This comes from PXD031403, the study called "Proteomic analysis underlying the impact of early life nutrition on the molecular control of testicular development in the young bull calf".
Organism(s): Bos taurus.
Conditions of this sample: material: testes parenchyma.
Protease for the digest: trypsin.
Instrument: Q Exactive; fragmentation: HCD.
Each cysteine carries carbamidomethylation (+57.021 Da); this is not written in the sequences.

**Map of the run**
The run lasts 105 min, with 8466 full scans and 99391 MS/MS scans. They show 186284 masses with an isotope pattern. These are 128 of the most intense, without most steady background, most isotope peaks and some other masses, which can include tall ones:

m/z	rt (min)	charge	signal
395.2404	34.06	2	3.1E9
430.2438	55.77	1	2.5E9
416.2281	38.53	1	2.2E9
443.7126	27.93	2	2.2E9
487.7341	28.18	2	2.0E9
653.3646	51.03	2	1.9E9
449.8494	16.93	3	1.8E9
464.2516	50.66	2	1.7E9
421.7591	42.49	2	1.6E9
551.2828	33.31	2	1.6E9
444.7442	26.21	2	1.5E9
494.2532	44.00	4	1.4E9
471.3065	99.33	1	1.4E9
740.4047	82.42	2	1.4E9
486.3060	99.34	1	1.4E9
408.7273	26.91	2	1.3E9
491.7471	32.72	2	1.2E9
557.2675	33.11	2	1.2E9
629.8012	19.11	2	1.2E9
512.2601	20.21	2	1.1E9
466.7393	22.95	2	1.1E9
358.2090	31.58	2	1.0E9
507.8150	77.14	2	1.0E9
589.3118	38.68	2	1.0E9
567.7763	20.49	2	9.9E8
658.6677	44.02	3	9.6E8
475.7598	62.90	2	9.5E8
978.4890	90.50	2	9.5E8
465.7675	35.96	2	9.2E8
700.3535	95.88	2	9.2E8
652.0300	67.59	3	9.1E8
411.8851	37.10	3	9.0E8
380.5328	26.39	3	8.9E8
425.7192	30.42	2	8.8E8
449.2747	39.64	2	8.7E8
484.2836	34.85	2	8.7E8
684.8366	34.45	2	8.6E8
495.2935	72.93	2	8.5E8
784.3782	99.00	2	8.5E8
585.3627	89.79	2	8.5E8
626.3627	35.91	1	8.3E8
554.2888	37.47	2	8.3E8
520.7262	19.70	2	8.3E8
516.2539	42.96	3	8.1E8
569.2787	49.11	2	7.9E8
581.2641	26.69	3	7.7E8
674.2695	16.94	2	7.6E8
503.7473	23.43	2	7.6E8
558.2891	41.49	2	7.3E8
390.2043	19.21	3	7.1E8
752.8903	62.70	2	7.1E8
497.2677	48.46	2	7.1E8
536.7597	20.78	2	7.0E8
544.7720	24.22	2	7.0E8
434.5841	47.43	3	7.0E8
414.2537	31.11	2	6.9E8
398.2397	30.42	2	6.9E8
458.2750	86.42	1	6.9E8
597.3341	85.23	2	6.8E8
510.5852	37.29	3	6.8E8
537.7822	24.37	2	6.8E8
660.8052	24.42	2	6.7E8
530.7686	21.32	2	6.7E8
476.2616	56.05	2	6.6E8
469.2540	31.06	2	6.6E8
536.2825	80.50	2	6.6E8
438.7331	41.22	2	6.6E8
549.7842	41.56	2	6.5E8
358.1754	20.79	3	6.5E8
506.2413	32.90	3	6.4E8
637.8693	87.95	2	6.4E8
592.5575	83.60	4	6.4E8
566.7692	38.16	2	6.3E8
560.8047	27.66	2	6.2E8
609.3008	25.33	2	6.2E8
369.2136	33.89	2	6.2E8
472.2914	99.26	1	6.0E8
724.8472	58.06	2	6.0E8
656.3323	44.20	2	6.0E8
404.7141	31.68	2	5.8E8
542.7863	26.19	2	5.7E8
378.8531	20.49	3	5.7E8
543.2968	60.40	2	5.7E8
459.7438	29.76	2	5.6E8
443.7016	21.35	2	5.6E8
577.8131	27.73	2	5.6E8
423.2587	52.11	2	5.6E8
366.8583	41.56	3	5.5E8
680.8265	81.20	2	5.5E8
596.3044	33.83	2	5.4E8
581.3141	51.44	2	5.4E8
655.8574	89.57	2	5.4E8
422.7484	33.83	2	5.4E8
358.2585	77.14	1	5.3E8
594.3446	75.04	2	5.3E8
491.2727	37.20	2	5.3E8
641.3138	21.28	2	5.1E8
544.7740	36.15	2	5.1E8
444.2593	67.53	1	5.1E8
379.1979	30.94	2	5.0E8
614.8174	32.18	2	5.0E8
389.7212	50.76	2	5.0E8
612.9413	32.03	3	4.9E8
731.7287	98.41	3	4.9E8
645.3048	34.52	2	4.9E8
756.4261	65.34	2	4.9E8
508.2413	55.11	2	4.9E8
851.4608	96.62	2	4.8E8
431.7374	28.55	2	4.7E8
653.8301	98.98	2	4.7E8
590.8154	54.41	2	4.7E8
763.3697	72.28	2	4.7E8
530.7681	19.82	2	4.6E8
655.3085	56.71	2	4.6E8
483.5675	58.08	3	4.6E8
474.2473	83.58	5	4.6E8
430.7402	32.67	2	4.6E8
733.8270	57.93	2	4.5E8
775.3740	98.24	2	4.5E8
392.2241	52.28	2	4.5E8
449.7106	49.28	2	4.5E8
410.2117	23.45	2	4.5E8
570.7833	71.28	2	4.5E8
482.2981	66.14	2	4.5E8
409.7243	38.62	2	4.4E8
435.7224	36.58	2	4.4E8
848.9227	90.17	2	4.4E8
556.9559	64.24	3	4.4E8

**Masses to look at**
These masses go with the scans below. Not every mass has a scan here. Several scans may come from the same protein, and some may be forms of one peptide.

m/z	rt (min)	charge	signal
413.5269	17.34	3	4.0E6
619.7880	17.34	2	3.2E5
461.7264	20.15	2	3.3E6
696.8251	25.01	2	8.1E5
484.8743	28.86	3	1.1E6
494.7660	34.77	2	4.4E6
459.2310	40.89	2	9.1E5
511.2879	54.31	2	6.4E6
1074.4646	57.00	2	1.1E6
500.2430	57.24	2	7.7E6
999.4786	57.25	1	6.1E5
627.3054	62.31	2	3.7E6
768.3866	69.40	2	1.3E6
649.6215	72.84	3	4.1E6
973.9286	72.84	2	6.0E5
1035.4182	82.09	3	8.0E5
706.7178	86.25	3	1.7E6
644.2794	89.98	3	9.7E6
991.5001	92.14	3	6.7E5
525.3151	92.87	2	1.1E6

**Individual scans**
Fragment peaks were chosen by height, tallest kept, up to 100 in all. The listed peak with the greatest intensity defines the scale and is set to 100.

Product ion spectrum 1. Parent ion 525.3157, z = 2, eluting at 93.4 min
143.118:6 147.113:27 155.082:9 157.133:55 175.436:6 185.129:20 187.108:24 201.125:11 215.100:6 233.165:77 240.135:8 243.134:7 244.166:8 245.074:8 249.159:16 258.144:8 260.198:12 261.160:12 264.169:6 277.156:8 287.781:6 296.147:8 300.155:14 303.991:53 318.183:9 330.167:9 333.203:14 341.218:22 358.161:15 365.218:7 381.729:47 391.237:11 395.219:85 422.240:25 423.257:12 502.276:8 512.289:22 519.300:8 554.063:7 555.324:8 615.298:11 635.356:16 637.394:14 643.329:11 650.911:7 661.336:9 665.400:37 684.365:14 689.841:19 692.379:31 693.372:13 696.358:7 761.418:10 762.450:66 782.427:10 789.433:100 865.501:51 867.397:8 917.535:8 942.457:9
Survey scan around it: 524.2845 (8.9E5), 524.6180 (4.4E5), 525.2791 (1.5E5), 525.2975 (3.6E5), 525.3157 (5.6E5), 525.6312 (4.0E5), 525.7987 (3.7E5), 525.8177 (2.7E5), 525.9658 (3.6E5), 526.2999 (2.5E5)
Peaks accounted for: 147.11: y1; 260.20: y2; 423.26: y3; 637.39: y5; 865.50: y7; 185.13: b2; 300.16: b3; 157.13: a2
Call: ALDLTLYLK [99%]
Source protein: Aminopeptidase (ERAP1, A0AAA9S835)
Likely also present: GSLLEDVVPPINPPK, charge 3, m/z 525.63; its peaks: 244.17: y2; 258.14: b3; 341.22: y3; 615.30: b6; 665.40: y6; 762.45: y7

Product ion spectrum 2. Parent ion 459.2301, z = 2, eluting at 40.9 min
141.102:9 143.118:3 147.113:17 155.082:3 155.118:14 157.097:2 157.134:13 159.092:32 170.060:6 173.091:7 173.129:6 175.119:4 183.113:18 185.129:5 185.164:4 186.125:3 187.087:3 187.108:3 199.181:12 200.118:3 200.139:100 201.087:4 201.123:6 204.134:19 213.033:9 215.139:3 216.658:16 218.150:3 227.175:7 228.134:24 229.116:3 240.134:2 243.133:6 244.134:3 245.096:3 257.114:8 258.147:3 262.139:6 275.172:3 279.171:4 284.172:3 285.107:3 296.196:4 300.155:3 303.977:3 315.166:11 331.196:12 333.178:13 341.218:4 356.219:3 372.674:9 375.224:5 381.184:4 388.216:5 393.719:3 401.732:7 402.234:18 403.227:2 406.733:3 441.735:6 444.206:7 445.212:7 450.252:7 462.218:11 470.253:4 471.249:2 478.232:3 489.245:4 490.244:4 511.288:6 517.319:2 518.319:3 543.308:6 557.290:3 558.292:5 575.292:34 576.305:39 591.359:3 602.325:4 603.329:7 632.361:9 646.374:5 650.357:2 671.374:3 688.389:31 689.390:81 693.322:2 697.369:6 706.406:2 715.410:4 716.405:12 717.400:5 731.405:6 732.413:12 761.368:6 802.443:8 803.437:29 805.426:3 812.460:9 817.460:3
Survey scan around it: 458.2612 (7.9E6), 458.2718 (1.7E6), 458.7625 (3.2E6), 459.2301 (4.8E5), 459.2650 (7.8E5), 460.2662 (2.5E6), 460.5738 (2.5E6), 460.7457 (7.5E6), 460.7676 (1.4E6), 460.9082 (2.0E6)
Peaks accounted for: 147.11: y1; 331.20: y3; 478.23: y4; 575.29: y5; 761.37: y6; 381.18: y6^2+; 157.10: b2; 511.29: y5-CH4SO; 697.37: y6-CH4SO; 372.67: y6-NH3^2+; 159.09: imm W
Call: GVWPM[Oxidation]PSK [90%]
Source protein: Palmitoyl-protein thioesterase ABHD10, mitochondrial (ABHD10, Q5E9H9)

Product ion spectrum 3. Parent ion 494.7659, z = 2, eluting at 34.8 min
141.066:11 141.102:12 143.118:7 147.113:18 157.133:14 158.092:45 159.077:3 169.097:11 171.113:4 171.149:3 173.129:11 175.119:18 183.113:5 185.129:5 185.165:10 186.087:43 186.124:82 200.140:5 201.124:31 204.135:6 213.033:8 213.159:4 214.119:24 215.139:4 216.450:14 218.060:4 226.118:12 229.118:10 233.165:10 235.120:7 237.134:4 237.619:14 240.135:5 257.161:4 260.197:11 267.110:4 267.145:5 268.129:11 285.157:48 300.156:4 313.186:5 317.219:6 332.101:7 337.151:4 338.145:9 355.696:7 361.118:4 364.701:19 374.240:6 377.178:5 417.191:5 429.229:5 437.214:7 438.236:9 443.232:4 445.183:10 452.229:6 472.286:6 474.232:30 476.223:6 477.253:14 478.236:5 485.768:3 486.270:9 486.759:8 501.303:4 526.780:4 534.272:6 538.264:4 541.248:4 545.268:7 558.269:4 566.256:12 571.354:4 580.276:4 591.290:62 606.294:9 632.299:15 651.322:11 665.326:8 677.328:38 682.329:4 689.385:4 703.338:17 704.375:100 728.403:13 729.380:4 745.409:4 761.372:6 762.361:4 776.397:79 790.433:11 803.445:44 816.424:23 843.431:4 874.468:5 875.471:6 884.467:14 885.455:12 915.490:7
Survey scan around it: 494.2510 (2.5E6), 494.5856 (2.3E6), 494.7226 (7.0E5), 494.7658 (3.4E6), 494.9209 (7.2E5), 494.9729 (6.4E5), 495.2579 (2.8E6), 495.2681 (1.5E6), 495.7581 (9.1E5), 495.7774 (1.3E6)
Peaks accounted for: 147.11: y1; 260.20: y2; 374.24: y3; 534.27: y4; 591.29: y5; 704.38: y6; 803.45: y7; 186.09: b2; 285.16: b3; 429.23: y8-NH3^2+; 267.15: b3-H2O; 268.13: b3-NH3; 438.24: b5-NH3; 158.09: a2; 257.16: a3; 332.10: internal-GCN; 445.18: internal-IGCN
Call: NAVIGCNLK [50%]; NAVLGCNLK [50%]
The I/L forms fit the peaks equally well.
Source protein: Bucentaur-2 (p97bcnt2, A0JBZ9)
Likely also present: NVVAECLGK, charge 2, m/z 495.26; its peaks: 204.14: y2; 214.12: b2; 313.19: b3; 317.22: y3; 606.29: y5; 677.33: y6; 776.40: y7; 875.47: y8

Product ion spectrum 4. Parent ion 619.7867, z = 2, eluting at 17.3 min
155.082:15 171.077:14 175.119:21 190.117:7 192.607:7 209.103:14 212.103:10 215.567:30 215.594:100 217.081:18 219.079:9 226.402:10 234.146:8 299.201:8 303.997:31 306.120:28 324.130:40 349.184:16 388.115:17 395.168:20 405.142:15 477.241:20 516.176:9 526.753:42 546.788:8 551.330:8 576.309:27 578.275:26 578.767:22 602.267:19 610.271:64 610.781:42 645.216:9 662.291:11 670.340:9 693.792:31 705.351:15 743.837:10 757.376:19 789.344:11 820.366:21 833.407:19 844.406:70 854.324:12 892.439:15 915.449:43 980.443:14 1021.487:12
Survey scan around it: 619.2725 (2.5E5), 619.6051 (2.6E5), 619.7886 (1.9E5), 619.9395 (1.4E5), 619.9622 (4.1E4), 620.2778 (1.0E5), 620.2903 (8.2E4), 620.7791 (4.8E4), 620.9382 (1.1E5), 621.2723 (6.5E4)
Peaks accounted for: 175.12: y1; 670.34: y5; 757.38: y6; 844.41: y7; 915.45: y8; 526.75: y9^2+; 324.13: b3; 395.17: b4; 306.12: b3-H2O; 610.78: precursor-H2O^2+
Call: GEHASSTAHWR [99%]
Source protein: Aminopeptidase (ERAP1, A0AAA9S835)
Likely also present: QEM[Oxidation]QEVQSSR, charge 2, m/z 619.28; its peaks: 349.18: y3; 405.14: b3; 477.24: y4; 576.31: y5; 705.35: y6; 833.41: y7; 980.44: y8

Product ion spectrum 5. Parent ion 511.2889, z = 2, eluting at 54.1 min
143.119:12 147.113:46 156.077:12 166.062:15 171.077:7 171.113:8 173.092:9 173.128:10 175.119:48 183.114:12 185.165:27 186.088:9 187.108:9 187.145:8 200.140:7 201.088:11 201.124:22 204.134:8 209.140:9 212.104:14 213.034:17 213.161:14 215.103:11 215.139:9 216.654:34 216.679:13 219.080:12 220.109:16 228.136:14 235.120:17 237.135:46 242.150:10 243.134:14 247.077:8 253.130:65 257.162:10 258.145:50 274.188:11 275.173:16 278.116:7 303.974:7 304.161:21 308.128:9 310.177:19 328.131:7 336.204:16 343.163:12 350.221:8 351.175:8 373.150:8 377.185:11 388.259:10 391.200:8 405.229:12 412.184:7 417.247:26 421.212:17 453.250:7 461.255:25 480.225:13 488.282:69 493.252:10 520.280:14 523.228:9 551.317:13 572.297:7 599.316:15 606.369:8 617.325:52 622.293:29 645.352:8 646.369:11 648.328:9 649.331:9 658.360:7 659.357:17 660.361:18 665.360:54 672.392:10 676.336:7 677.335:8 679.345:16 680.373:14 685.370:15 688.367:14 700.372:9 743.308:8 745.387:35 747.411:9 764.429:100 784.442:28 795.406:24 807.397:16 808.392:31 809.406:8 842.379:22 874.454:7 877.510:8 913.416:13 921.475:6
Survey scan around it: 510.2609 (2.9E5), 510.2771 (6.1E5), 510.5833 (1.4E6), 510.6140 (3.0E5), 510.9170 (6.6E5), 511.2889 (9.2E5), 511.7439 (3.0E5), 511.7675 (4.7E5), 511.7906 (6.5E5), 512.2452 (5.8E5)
Peaks accounted for: 147.11: y1; 275.17: y2; 388.26: y3; 551.32: y4; 665.36: y5; 764.43: y6; 877.51: y7; 258.15: b3; 747.41: b7; 257.16: y2-H2O; 648.33: y5-NH3; 453.25: b5-H2O
Call: SGIVNYLQK [99%]
Source protein: Aminopeptidase (ERAP1, A0AAA9S835)

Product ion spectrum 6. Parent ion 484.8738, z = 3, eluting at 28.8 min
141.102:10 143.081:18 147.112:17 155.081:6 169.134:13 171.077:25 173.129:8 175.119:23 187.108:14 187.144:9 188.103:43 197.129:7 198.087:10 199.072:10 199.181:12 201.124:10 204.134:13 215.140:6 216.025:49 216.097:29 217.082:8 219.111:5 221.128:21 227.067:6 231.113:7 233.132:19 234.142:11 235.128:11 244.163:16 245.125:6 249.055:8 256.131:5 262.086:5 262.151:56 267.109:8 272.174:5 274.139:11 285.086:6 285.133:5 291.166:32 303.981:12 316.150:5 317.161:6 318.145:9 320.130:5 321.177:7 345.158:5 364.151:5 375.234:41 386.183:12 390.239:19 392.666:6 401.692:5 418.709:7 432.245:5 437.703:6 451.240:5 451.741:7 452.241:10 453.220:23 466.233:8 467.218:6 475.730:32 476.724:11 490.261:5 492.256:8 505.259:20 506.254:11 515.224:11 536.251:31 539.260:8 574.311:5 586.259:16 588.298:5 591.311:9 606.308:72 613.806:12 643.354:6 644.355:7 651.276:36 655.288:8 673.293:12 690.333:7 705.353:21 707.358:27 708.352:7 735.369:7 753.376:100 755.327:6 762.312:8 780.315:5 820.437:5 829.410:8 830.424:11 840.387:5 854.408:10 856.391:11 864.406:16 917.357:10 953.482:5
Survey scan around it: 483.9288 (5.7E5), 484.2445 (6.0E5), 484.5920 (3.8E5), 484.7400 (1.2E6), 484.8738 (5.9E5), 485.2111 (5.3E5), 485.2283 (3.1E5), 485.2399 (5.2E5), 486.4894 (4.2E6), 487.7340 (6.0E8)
Peaks accounted for: nothing assigned
Call: not identified

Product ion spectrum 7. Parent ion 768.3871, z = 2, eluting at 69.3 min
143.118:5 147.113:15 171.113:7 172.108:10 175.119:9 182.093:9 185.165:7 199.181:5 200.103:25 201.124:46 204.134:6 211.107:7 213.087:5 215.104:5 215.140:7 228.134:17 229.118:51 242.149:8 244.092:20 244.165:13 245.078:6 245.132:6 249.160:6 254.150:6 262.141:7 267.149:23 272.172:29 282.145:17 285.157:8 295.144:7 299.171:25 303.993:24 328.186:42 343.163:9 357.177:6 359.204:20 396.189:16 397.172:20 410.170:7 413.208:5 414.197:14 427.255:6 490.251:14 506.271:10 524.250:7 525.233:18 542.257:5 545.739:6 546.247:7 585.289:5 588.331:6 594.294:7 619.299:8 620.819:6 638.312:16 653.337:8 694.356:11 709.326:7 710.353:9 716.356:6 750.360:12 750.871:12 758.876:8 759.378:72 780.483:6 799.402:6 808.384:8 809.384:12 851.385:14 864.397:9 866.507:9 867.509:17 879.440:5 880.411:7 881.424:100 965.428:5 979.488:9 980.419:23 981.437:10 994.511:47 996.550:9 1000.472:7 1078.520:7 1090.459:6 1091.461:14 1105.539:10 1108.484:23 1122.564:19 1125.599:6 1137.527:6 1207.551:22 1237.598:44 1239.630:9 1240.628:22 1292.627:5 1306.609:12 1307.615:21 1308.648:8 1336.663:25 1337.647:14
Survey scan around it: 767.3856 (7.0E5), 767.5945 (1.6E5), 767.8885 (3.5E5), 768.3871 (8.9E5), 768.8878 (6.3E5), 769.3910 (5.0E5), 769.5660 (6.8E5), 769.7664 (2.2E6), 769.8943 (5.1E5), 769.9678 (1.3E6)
Peaks accounted for: 175.12: y1; 272.17: y2; 359.20: y3; 506.27: y4; 653.34: y5; 710.35: y6; 881.42: y8; 994.51: y9; 1122.56: y10; 1237.60: y11; 619.30: y11^2+; 1336.66: y12; 200.10: b2; 299.17: b3; 414.20: b4; 542.26: b5; 750.36: y7-NH3; 864.40: y8-NH3; 1105.54: y10-NH3; 182.09: b2-H2O; 282.15: b3-NH3; 396.19: b4-H2O; 397.17: b4-NH3; 524.25: b5-H2O; 525.23: b5-NH3; 638.31: b6-NH3; 808.38: b8-H2O; 809.38: b8-NH3; 172.11: a2; 759.38: precursor-H2O^2+; 143.12: internal-AV-CO; 171.11: internal-AV; 215.10: internal-VD; 228.13: internal-IN; 242.15: internal-QI; 244.09: internal-DQ; 267.15: internal-FF-CO; 285.16: internal-ING; 295.14: internal-FF; 343.16: internal-VDQ; 357.18: internal-DQI
Call: QAVDQINGGFFSPR [99%]
Source protein: Glycogen phosphorylase, brain form (PYGB, Q3B7M9)

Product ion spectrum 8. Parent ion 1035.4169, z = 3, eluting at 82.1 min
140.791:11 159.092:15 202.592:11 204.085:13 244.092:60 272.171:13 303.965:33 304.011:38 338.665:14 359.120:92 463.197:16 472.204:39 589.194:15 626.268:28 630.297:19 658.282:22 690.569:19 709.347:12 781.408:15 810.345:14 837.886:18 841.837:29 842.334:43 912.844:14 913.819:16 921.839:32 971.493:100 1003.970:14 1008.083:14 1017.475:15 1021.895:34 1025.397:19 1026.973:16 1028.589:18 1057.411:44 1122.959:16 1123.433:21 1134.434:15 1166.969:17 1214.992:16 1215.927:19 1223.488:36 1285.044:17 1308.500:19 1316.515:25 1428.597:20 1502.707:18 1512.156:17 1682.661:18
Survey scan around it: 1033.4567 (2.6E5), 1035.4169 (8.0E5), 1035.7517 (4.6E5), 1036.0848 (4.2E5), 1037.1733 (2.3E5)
Peaks accounted for: 626.27: y5; 1025.40: y8; 1682.66: y14; 841.84: y14^2+; 921.84: y15^2+; 1021.90: y17^2+; 1057.41: y18^2+; 1122.96: y19^2+; 1223.49: y21^2+; 1316.52: y22^2+; 244.09: b2; 359.12: b3; 472.20: b4; 658.28: b5; 202.59: y3-H2O^2+; 912.84: y15-H2O^2+; 842.33: b7-NH3; 159.09: imm W
Call: NEDLWNSMASICPTDDTQHM[Oxidation]DGFCSR via the M+1 peak [90%]
Source protein: Aminopeptidase (ERAP1, A0AAA9S835)

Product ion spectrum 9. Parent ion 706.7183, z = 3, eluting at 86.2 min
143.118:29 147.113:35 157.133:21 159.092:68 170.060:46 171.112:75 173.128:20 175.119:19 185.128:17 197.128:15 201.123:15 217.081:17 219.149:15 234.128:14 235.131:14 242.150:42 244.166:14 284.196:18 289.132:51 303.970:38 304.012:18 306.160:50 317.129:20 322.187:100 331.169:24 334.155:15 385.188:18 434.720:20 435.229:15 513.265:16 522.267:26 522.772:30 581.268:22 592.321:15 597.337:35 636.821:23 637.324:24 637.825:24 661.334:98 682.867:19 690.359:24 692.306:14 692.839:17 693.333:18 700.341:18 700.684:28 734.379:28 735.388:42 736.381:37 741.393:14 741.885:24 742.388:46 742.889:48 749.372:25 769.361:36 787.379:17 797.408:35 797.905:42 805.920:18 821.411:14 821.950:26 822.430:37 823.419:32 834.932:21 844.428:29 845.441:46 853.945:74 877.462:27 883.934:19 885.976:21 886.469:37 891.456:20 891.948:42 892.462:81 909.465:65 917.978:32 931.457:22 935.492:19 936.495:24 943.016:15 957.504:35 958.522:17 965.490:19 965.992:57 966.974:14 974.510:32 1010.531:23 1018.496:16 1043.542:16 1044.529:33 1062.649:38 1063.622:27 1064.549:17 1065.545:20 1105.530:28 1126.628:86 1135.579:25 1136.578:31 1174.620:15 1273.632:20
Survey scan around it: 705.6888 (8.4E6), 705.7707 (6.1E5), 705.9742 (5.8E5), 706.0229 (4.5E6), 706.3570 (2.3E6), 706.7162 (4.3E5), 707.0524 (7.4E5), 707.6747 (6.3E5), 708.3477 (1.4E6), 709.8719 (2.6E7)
Peaks accounted for: 175.12: y1; 661.33: y5; 331.17: y5^2+; 845.44: y7; 958.52: y8; 1126.63: y10; 682.87: y12^2+; 797.41: y14^2+; 853.95: y15^2+; 917.98: y16^2+; 974.51: y17^2+; 171.11: b2; 284.20: b3; 597.34: y5-CH4SO; 821.95: y15-CH4SO^2+; 885.98: y16-CH4SO^2+; 909.47: y16-NH3^2+; 965.99: y17-NH3^2+; 143.12: a2; 797.91: y14^2+ isotope
Call: VAIQLNDTHPALAIPELM[Oxidation]R [99%]
Source protein: Glycogen phosphorylase, brain form (PYGB, Q3B7M9)
Likely also present: HTFSGVASVESSSGEAFHVGK, charge 3, m/z 707.34; its peaks: 147.11: y1; 700.34: b7; 844.43: y8; 931.46: y9; 1018.50: y10; 1105.53: y11

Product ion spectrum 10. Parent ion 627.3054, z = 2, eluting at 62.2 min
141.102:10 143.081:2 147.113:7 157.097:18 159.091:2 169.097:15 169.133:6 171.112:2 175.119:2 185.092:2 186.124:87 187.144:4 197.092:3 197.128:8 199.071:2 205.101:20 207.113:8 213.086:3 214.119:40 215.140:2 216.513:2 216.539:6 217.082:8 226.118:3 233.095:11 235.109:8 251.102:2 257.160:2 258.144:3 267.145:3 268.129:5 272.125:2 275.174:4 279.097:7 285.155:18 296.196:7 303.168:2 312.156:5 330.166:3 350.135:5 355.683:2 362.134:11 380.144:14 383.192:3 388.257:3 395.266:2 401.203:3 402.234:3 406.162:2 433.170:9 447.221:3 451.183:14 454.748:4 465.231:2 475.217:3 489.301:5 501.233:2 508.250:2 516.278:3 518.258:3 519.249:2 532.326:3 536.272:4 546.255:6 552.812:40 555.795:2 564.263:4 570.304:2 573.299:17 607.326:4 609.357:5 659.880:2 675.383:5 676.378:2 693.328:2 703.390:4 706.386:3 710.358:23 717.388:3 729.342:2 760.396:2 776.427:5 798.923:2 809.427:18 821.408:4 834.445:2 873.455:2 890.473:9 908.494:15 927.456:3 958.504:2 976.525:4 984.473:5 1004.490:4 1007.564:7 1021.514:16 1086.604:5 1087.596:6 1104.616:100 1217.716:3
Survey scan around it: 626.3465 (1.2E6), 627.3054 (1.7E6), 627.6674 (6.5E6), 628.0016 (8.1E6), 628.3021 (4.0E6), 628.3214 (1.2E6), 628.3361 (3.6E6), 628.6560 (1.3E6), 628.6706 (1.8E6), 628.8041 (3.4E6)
Peaks accounted for: 147.11: y1; 275.17: y2; 388.26: y3; 489.30: y4; 675.38: y5; 776.43: y6; 890.47: y7; 1021.51: y8; 233.10: b2; 257.16: y2-H2O; 258.14: y2-NH3; 873.46: y7-NH3; 1004.49: y8-NH3; 205.10: a2; 159.09: imm W
Call: TMMNTWTLQK [90%]
Source protein: Aminopeptidase (ERAP1, A0AAA9S835)
Likely also present: NVAYDTLPVVVHGNGPTK, charge 3, m/z 627.67; its peaks: 214.12: b2; 285.16: b3; 402.23: y4; 516.28: y5; 573.30: y6; 710.36: y7; 809.43: y8; 908.49: y9; 1007.56: y10; 1104.62: y11

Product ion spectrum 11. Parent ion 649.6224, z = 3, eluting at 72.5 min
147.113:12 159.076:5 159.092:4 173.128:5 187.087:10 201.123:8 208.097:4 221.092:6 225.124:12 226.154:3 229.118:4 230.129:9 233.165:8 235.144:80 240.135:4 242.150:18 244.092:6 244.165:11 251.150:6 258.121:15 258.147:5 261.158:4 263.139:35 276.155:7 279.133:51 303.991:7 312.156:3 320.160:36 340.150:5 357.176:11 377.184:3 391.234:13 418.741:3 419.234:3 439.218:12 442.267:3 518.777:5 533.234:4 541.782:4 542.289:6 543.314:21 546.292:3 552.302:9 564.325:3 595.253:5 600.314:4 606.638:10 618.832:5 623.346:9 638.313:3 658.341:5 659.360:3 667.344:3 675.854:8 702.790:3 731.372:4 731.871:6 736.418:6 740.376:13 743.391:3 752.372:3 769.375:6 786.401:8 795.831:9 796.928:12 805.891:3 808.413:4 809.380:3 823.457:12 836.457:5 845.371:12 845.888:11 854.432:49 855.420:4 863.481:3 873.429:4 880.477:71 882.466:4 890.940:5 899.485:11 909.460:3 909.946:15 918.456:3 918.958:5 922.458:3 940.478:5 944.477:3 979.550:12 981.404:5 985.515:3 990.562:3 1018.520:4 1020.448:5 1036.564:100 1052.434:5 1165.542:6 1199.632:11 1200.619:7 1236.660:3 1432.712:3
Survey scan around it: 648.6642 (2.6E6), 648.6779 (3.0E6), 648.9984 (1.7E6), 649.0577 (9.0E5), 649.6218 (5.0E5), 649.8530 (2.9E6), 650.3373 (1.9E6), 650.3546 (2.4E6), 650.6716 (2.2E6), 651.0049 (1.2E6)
Peaks accounted for: 147.11: y1; 244.17: y2; 533.23: y4; 981.40: y8; 1052.43: y9; 595.25: y10^2+; 702.79: y12^2+; 795.83: y13^2+; 845.37: y14^2+; 258.12: b2; 226.15: y2-H2O; 230.13: a2; 159.09: imm W
Call: AWVWNTHADFADECPK [90%]
Source protein: Ran-specific GTPase-activating protein (RANBP1, Q3T0M7)
Likely also present: LQDLENSLHLQDGPLEK, charge 3, m/z 650.34; its peaks: 242.15: b2; 276.16: y2; 357.18: b3; 543.31: y5; 658.34: y6; 786.40: y7; 899.49: y8; 1236.66: y11

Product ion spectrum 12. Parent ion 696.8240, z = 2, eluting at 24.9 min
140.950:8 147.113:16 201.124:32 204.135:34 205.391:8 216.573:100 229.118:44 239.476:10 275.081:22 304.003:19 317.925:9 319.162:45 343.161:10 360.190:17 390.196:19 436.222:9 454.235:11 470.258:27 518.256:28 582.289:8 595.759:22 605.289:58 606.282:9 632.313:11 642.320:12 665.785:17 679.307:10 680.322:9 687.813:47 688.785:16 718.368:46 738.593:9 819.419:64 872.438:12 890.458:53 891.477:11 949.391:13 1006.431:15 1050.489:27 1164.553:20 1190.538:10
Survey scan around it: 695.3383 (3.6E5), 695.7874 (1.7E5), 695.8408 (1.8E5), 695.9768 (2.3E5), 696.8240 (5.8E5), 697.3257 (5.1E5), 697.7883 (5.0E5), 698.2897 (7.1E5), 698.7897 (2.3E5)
Peaks accounted for: 147.11: y1; 204.14: y2; 319.16: y3; 390.20: y4; 518.26: y6; 605.29: y7; 718.37: y8; 819.42: y9; 890.46: y10; 1050.49: y11; 229.12: b2; 343.16: b3; 872.44: y10-H2O; 201.12: a2; 687.81: precursor-H2O^2+; 275.08: internal-NC
Call: VENCATLSGAAN[Deamidated]GK [99%]
Source protein: Tetranectin (CLEC3B, Q2KIS7)

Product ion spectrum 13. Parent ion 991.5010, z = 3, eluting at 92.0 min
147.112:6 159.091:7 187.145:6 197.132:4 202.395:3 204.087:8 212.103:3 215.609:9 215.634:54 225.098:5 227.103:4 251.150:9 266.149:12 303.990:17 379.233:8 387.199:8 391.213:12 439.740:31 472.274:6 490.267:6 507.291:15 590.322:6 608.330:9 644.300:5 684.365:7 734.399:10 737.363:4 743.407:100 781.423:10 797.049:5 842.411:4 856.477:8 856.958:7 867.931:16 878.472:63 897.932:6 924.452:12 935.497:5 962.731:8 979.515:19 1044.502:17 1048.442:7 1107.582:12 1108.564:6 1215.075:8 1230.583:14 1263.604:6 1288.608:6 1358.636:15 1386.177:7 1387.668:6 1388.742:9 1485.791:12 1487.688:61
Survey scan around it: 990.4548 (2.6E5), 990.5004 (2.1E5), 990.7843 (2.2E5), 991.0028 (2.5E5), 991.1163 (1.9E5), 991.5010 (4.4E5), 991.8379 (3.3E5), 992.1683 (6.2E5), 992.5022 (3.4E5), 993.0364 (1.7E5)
Peaks accounted for: 387.20: y3; 684.37: y6; 781.42: y7; 391.21: y7^2+; 878.47: y8; 439.74: y8^2+; 979.52: y9; 490.27: y9^2+; 1107.58: y10; 1388.74: y13; 1485.79: y14; 743.41: y14^2+; 1044.50: b9; 1230.58: b10; 644.30: b11^2+; 1358.64: b12; 1487.69: b13; 734.40: y14-H2O^2+; 197.13: b2-H2O; 924.45: b17-H2O^2+; 187.15: a2; 227.10: internal-EP; 266.15: internal-PPA; 379.23: internal-PPAL; 507.29: internal-PPALQ; 159.09: imm W
Call: TITEYAHDIWGAEPPALQTPPPSLPRD [90%]
Source protein: Glycogen phosphorylase, brain form (PYGB, Q3B7M9)

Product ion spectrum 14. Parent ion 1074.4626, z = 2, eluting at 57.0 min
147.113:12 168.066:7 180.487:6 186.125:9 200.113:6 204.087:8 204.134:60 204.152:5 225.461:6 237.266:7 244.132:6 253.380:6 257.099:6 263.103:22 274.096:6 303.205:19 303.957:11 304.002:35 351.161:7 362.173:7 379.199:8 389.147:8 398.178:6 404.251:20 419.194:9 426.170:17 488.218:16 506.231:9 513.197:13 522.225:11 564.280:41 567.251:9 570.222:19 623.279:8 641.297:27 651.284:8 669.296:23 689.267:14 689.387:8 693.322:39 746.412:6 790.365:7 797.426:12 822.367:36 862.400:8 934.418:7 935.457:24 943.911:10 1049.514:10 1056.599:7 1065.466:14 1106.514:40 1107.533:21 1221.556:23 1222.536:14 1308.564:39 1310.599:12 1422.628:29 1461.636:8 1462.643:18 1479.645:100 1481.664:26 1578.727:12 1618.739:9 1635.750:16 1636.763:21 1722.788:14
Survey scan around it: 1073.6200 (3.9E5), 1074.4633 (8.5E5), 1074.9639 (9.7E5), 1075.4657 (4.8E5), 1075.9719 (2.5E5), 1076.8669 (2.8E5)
Peaks accounted for: 147.11: y1; 204.13: y2; 303.21: y3; 404.25: y4; 564.28: y5; 693.32: y6; 822.37: y7; 935.46: y8; 1049.51: y9; 1106.51: y10; 1221.56: y11; 1308.56: y12; 1422.63: y13; 1479.65: y14; 1578.73: y15; 1635.75: y16; 1722.79: y17; 263.10: b2; 426.17: b3; 513.20: b4; 570.22: b5; 669.30: b6; 186.13: y2-H2O; 1461.64: y14-H2O; 1462.64: y14-NH3; 1618.74: y16-NH3; 934.42: y18-H2O^2+; 651.28: b6-H2O; 398.18: a3; 641.30: a6; 1065.47: precursor-H2O^2+; 244.13: internal-SGV; 1636.76: y16 isotope
Call: FDYSGVGNSDGNLEECTVGK [99%]
Source protein: Palmitoyl-protein thioesterase ABHD10, mitochondrial (ABHD10, Q5E9H9)

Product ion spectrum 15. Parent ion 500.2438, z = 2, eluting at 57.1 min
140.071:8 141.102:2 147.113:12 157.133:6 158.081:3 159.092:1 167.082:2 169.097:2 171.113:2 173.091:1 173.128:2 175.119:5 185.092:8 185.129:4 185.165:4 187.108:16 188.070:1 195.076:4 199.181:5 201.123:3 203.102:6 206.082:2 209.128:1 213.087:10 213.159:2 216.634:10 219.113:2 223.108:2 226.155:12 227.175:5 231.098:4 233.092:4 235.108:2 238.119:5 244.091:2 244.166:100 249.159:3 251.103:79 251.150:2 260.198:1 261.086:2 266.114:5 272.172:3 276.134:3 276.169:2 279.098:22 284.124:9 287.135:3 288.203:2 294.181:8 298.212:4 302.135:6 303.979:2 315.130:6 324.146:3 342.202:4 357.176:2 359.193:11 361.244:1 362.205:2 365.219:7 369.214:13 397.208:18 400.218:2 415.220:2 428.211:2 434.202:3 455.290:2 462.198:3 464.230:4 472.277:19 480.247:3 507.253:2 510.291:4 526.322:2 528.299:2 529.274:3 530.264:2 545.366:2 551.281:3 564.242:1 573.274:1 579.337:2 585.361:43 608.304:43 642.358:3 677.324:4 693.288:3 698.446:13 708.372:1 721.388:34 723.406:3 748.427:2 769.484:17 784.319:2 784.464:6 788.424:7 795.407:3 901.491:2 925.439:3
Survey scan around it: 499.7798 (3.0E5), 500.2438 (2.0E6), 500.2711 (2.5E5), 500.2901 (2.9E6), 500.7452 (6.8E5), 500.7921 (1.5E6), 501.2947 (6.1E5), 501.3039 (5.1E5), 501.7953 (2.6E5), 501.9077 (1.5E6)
Peaks accounted for: 147.11: y1; 294.18: y2; 365.22: y3; 480.25: y4; 551.28: y5; 608.30: y6; 721.39: y7; 279.10: b2; 276.17: y2-H2O; 261.09: b2-H2O; 251.10: a2; 244.09: internal-GAD; 315.13: internal-GADA; 357.18: internal-LGAD
Call: DYLGADAFK [99%]
Source protein: Aminopeptidase (ERAP1, A0AAA9S835)

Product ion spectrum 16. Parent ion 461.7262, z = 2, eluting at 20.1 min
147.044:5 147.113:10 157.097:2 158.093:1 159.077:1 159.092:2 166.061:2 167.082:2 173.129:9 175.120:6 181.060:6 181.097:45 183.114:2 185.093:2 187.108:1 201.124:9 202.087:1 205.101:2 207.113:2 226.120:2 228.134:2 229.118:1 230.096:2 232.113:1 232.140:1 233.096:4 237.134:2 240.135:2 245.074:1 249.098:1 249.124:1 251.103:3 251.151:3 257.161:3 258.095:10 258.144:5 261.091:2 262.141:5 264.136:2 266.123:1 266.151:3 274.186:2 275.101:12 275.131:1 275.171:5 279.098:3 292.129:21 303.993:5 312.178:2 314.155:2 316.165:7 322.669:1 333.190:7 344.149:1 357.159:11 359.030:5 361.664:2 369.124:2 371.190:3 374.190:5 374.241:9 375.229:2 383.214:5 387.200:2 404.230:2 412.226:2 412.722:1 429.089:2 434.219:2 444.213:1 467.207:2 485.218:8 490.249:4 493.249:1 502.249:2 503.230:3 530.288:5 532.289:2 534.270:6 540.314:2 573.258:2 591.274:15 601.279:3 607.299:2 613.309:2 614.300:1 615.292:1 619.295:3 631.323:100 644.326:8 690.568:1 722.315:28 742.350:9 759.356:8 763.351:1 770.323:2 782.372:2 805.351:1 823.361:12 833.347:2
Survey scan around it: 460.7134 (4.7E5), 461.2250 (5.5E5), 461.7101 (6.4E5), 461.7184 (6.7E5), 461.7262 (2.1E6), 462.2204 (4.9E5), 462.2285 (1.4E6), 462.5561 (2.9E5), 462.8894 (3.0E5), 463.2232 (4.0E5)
Peaks accounted for: 147.11: y1; 275.17: y2; 374.24: y3; 534.27: y4; 631.32: y5; 316.17: y5^2+; 292.13: b2; 257.16: y2-H2O; 258.14: y2-NH3; 614.30: y5-NH3; 742.35: y6-NH3; 275.10: b2-NH3; 264.14: a2; 357.16: internal-PCV; 485.22: internal-QPCV
Call: YQPCVQK [99%]
Source protein: Aminopeptidase (ERAP1, A0AAA9S835)
Likely also present: IHNQNNEQAWK, charge 3, m/z 461.22; its peaks: 251.15: b2; 333.19: y2; 404.23: y3; 493.25: b4; 532.29: y4; 607.30: b5

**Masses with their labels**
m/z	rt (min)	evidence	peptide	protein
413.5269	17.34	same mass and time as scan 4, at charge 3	GEHASSTAHWR	ERAP1
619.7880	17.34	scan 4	GEHASSTAHWR	ERAP1
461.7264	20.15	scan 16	YQPCVQK	ERAP1
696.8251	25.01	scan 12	VENCATLSGAAN[Deamidated]GK	CLEC3B
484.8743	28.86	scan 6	unknown	-
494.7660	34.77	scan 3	NAVIGCNLK (I or L uncertain)	p97bcnt2
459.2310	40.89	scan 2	GVWPM[Oxidation]PSK	ABHD10
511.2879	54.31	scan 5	SGIVNYLQK	ERAP1
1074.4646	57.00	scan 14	FDYSGVGNSDGNLEECTVGK	ABHD10
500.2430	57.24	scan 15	DYLGADAFK	ERAP1
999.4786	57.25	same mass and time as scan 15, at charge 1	DYLGADAFK	ERAP1
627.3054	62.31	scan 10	TMMNTWTLQK	ERAP1
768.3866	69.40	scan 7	QAVDQINGGFFSPR	PYGB
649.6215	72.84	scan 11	AWVWNTHADFADECPK	RANBP1
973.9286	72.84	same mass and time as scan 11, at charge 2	AWVWNTHADFADECPK	RANBP1
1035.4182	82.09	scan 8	NEDLWNSMASICPTDDTQHM[Oxidation]DGFCSR via the M+1 peak	ERAP1
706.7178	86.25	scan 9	VAIQLNDTHPALAIPELM[Oxidation]R	PYGB
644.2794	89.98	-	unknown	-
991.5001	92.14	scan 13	TITEYAHDIWGAEPPALQTPPPSLPRD	PYGB
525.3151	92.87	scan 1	ALDLTLYLK	ERAP1

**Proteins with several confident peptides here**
- Scans 1, 4, 5, 8, 10, 15 and 16: 7 peptides of Aminopeptidase (ERAP1, A0AAA9S835). These scans cover residues 461-478, 486-522, 530-539, 668-676 and 751-757 of its 952 residues.
- Scans 2 and 14: 2 peptides of Palmitoyl-protein thioesterase ABHD10, mitochondrial (ABHD10, Q5E9H9). These scans cover residues 110-129 and 201-208 of its 306 residues.
- Scans 7, 9 and 13: 3 peptides of Glycogen phosphorylase, brain form (PYGB, Q3B7M9). These scans cover residues 334-352, 741-754 and 817-843 of its 843 residues.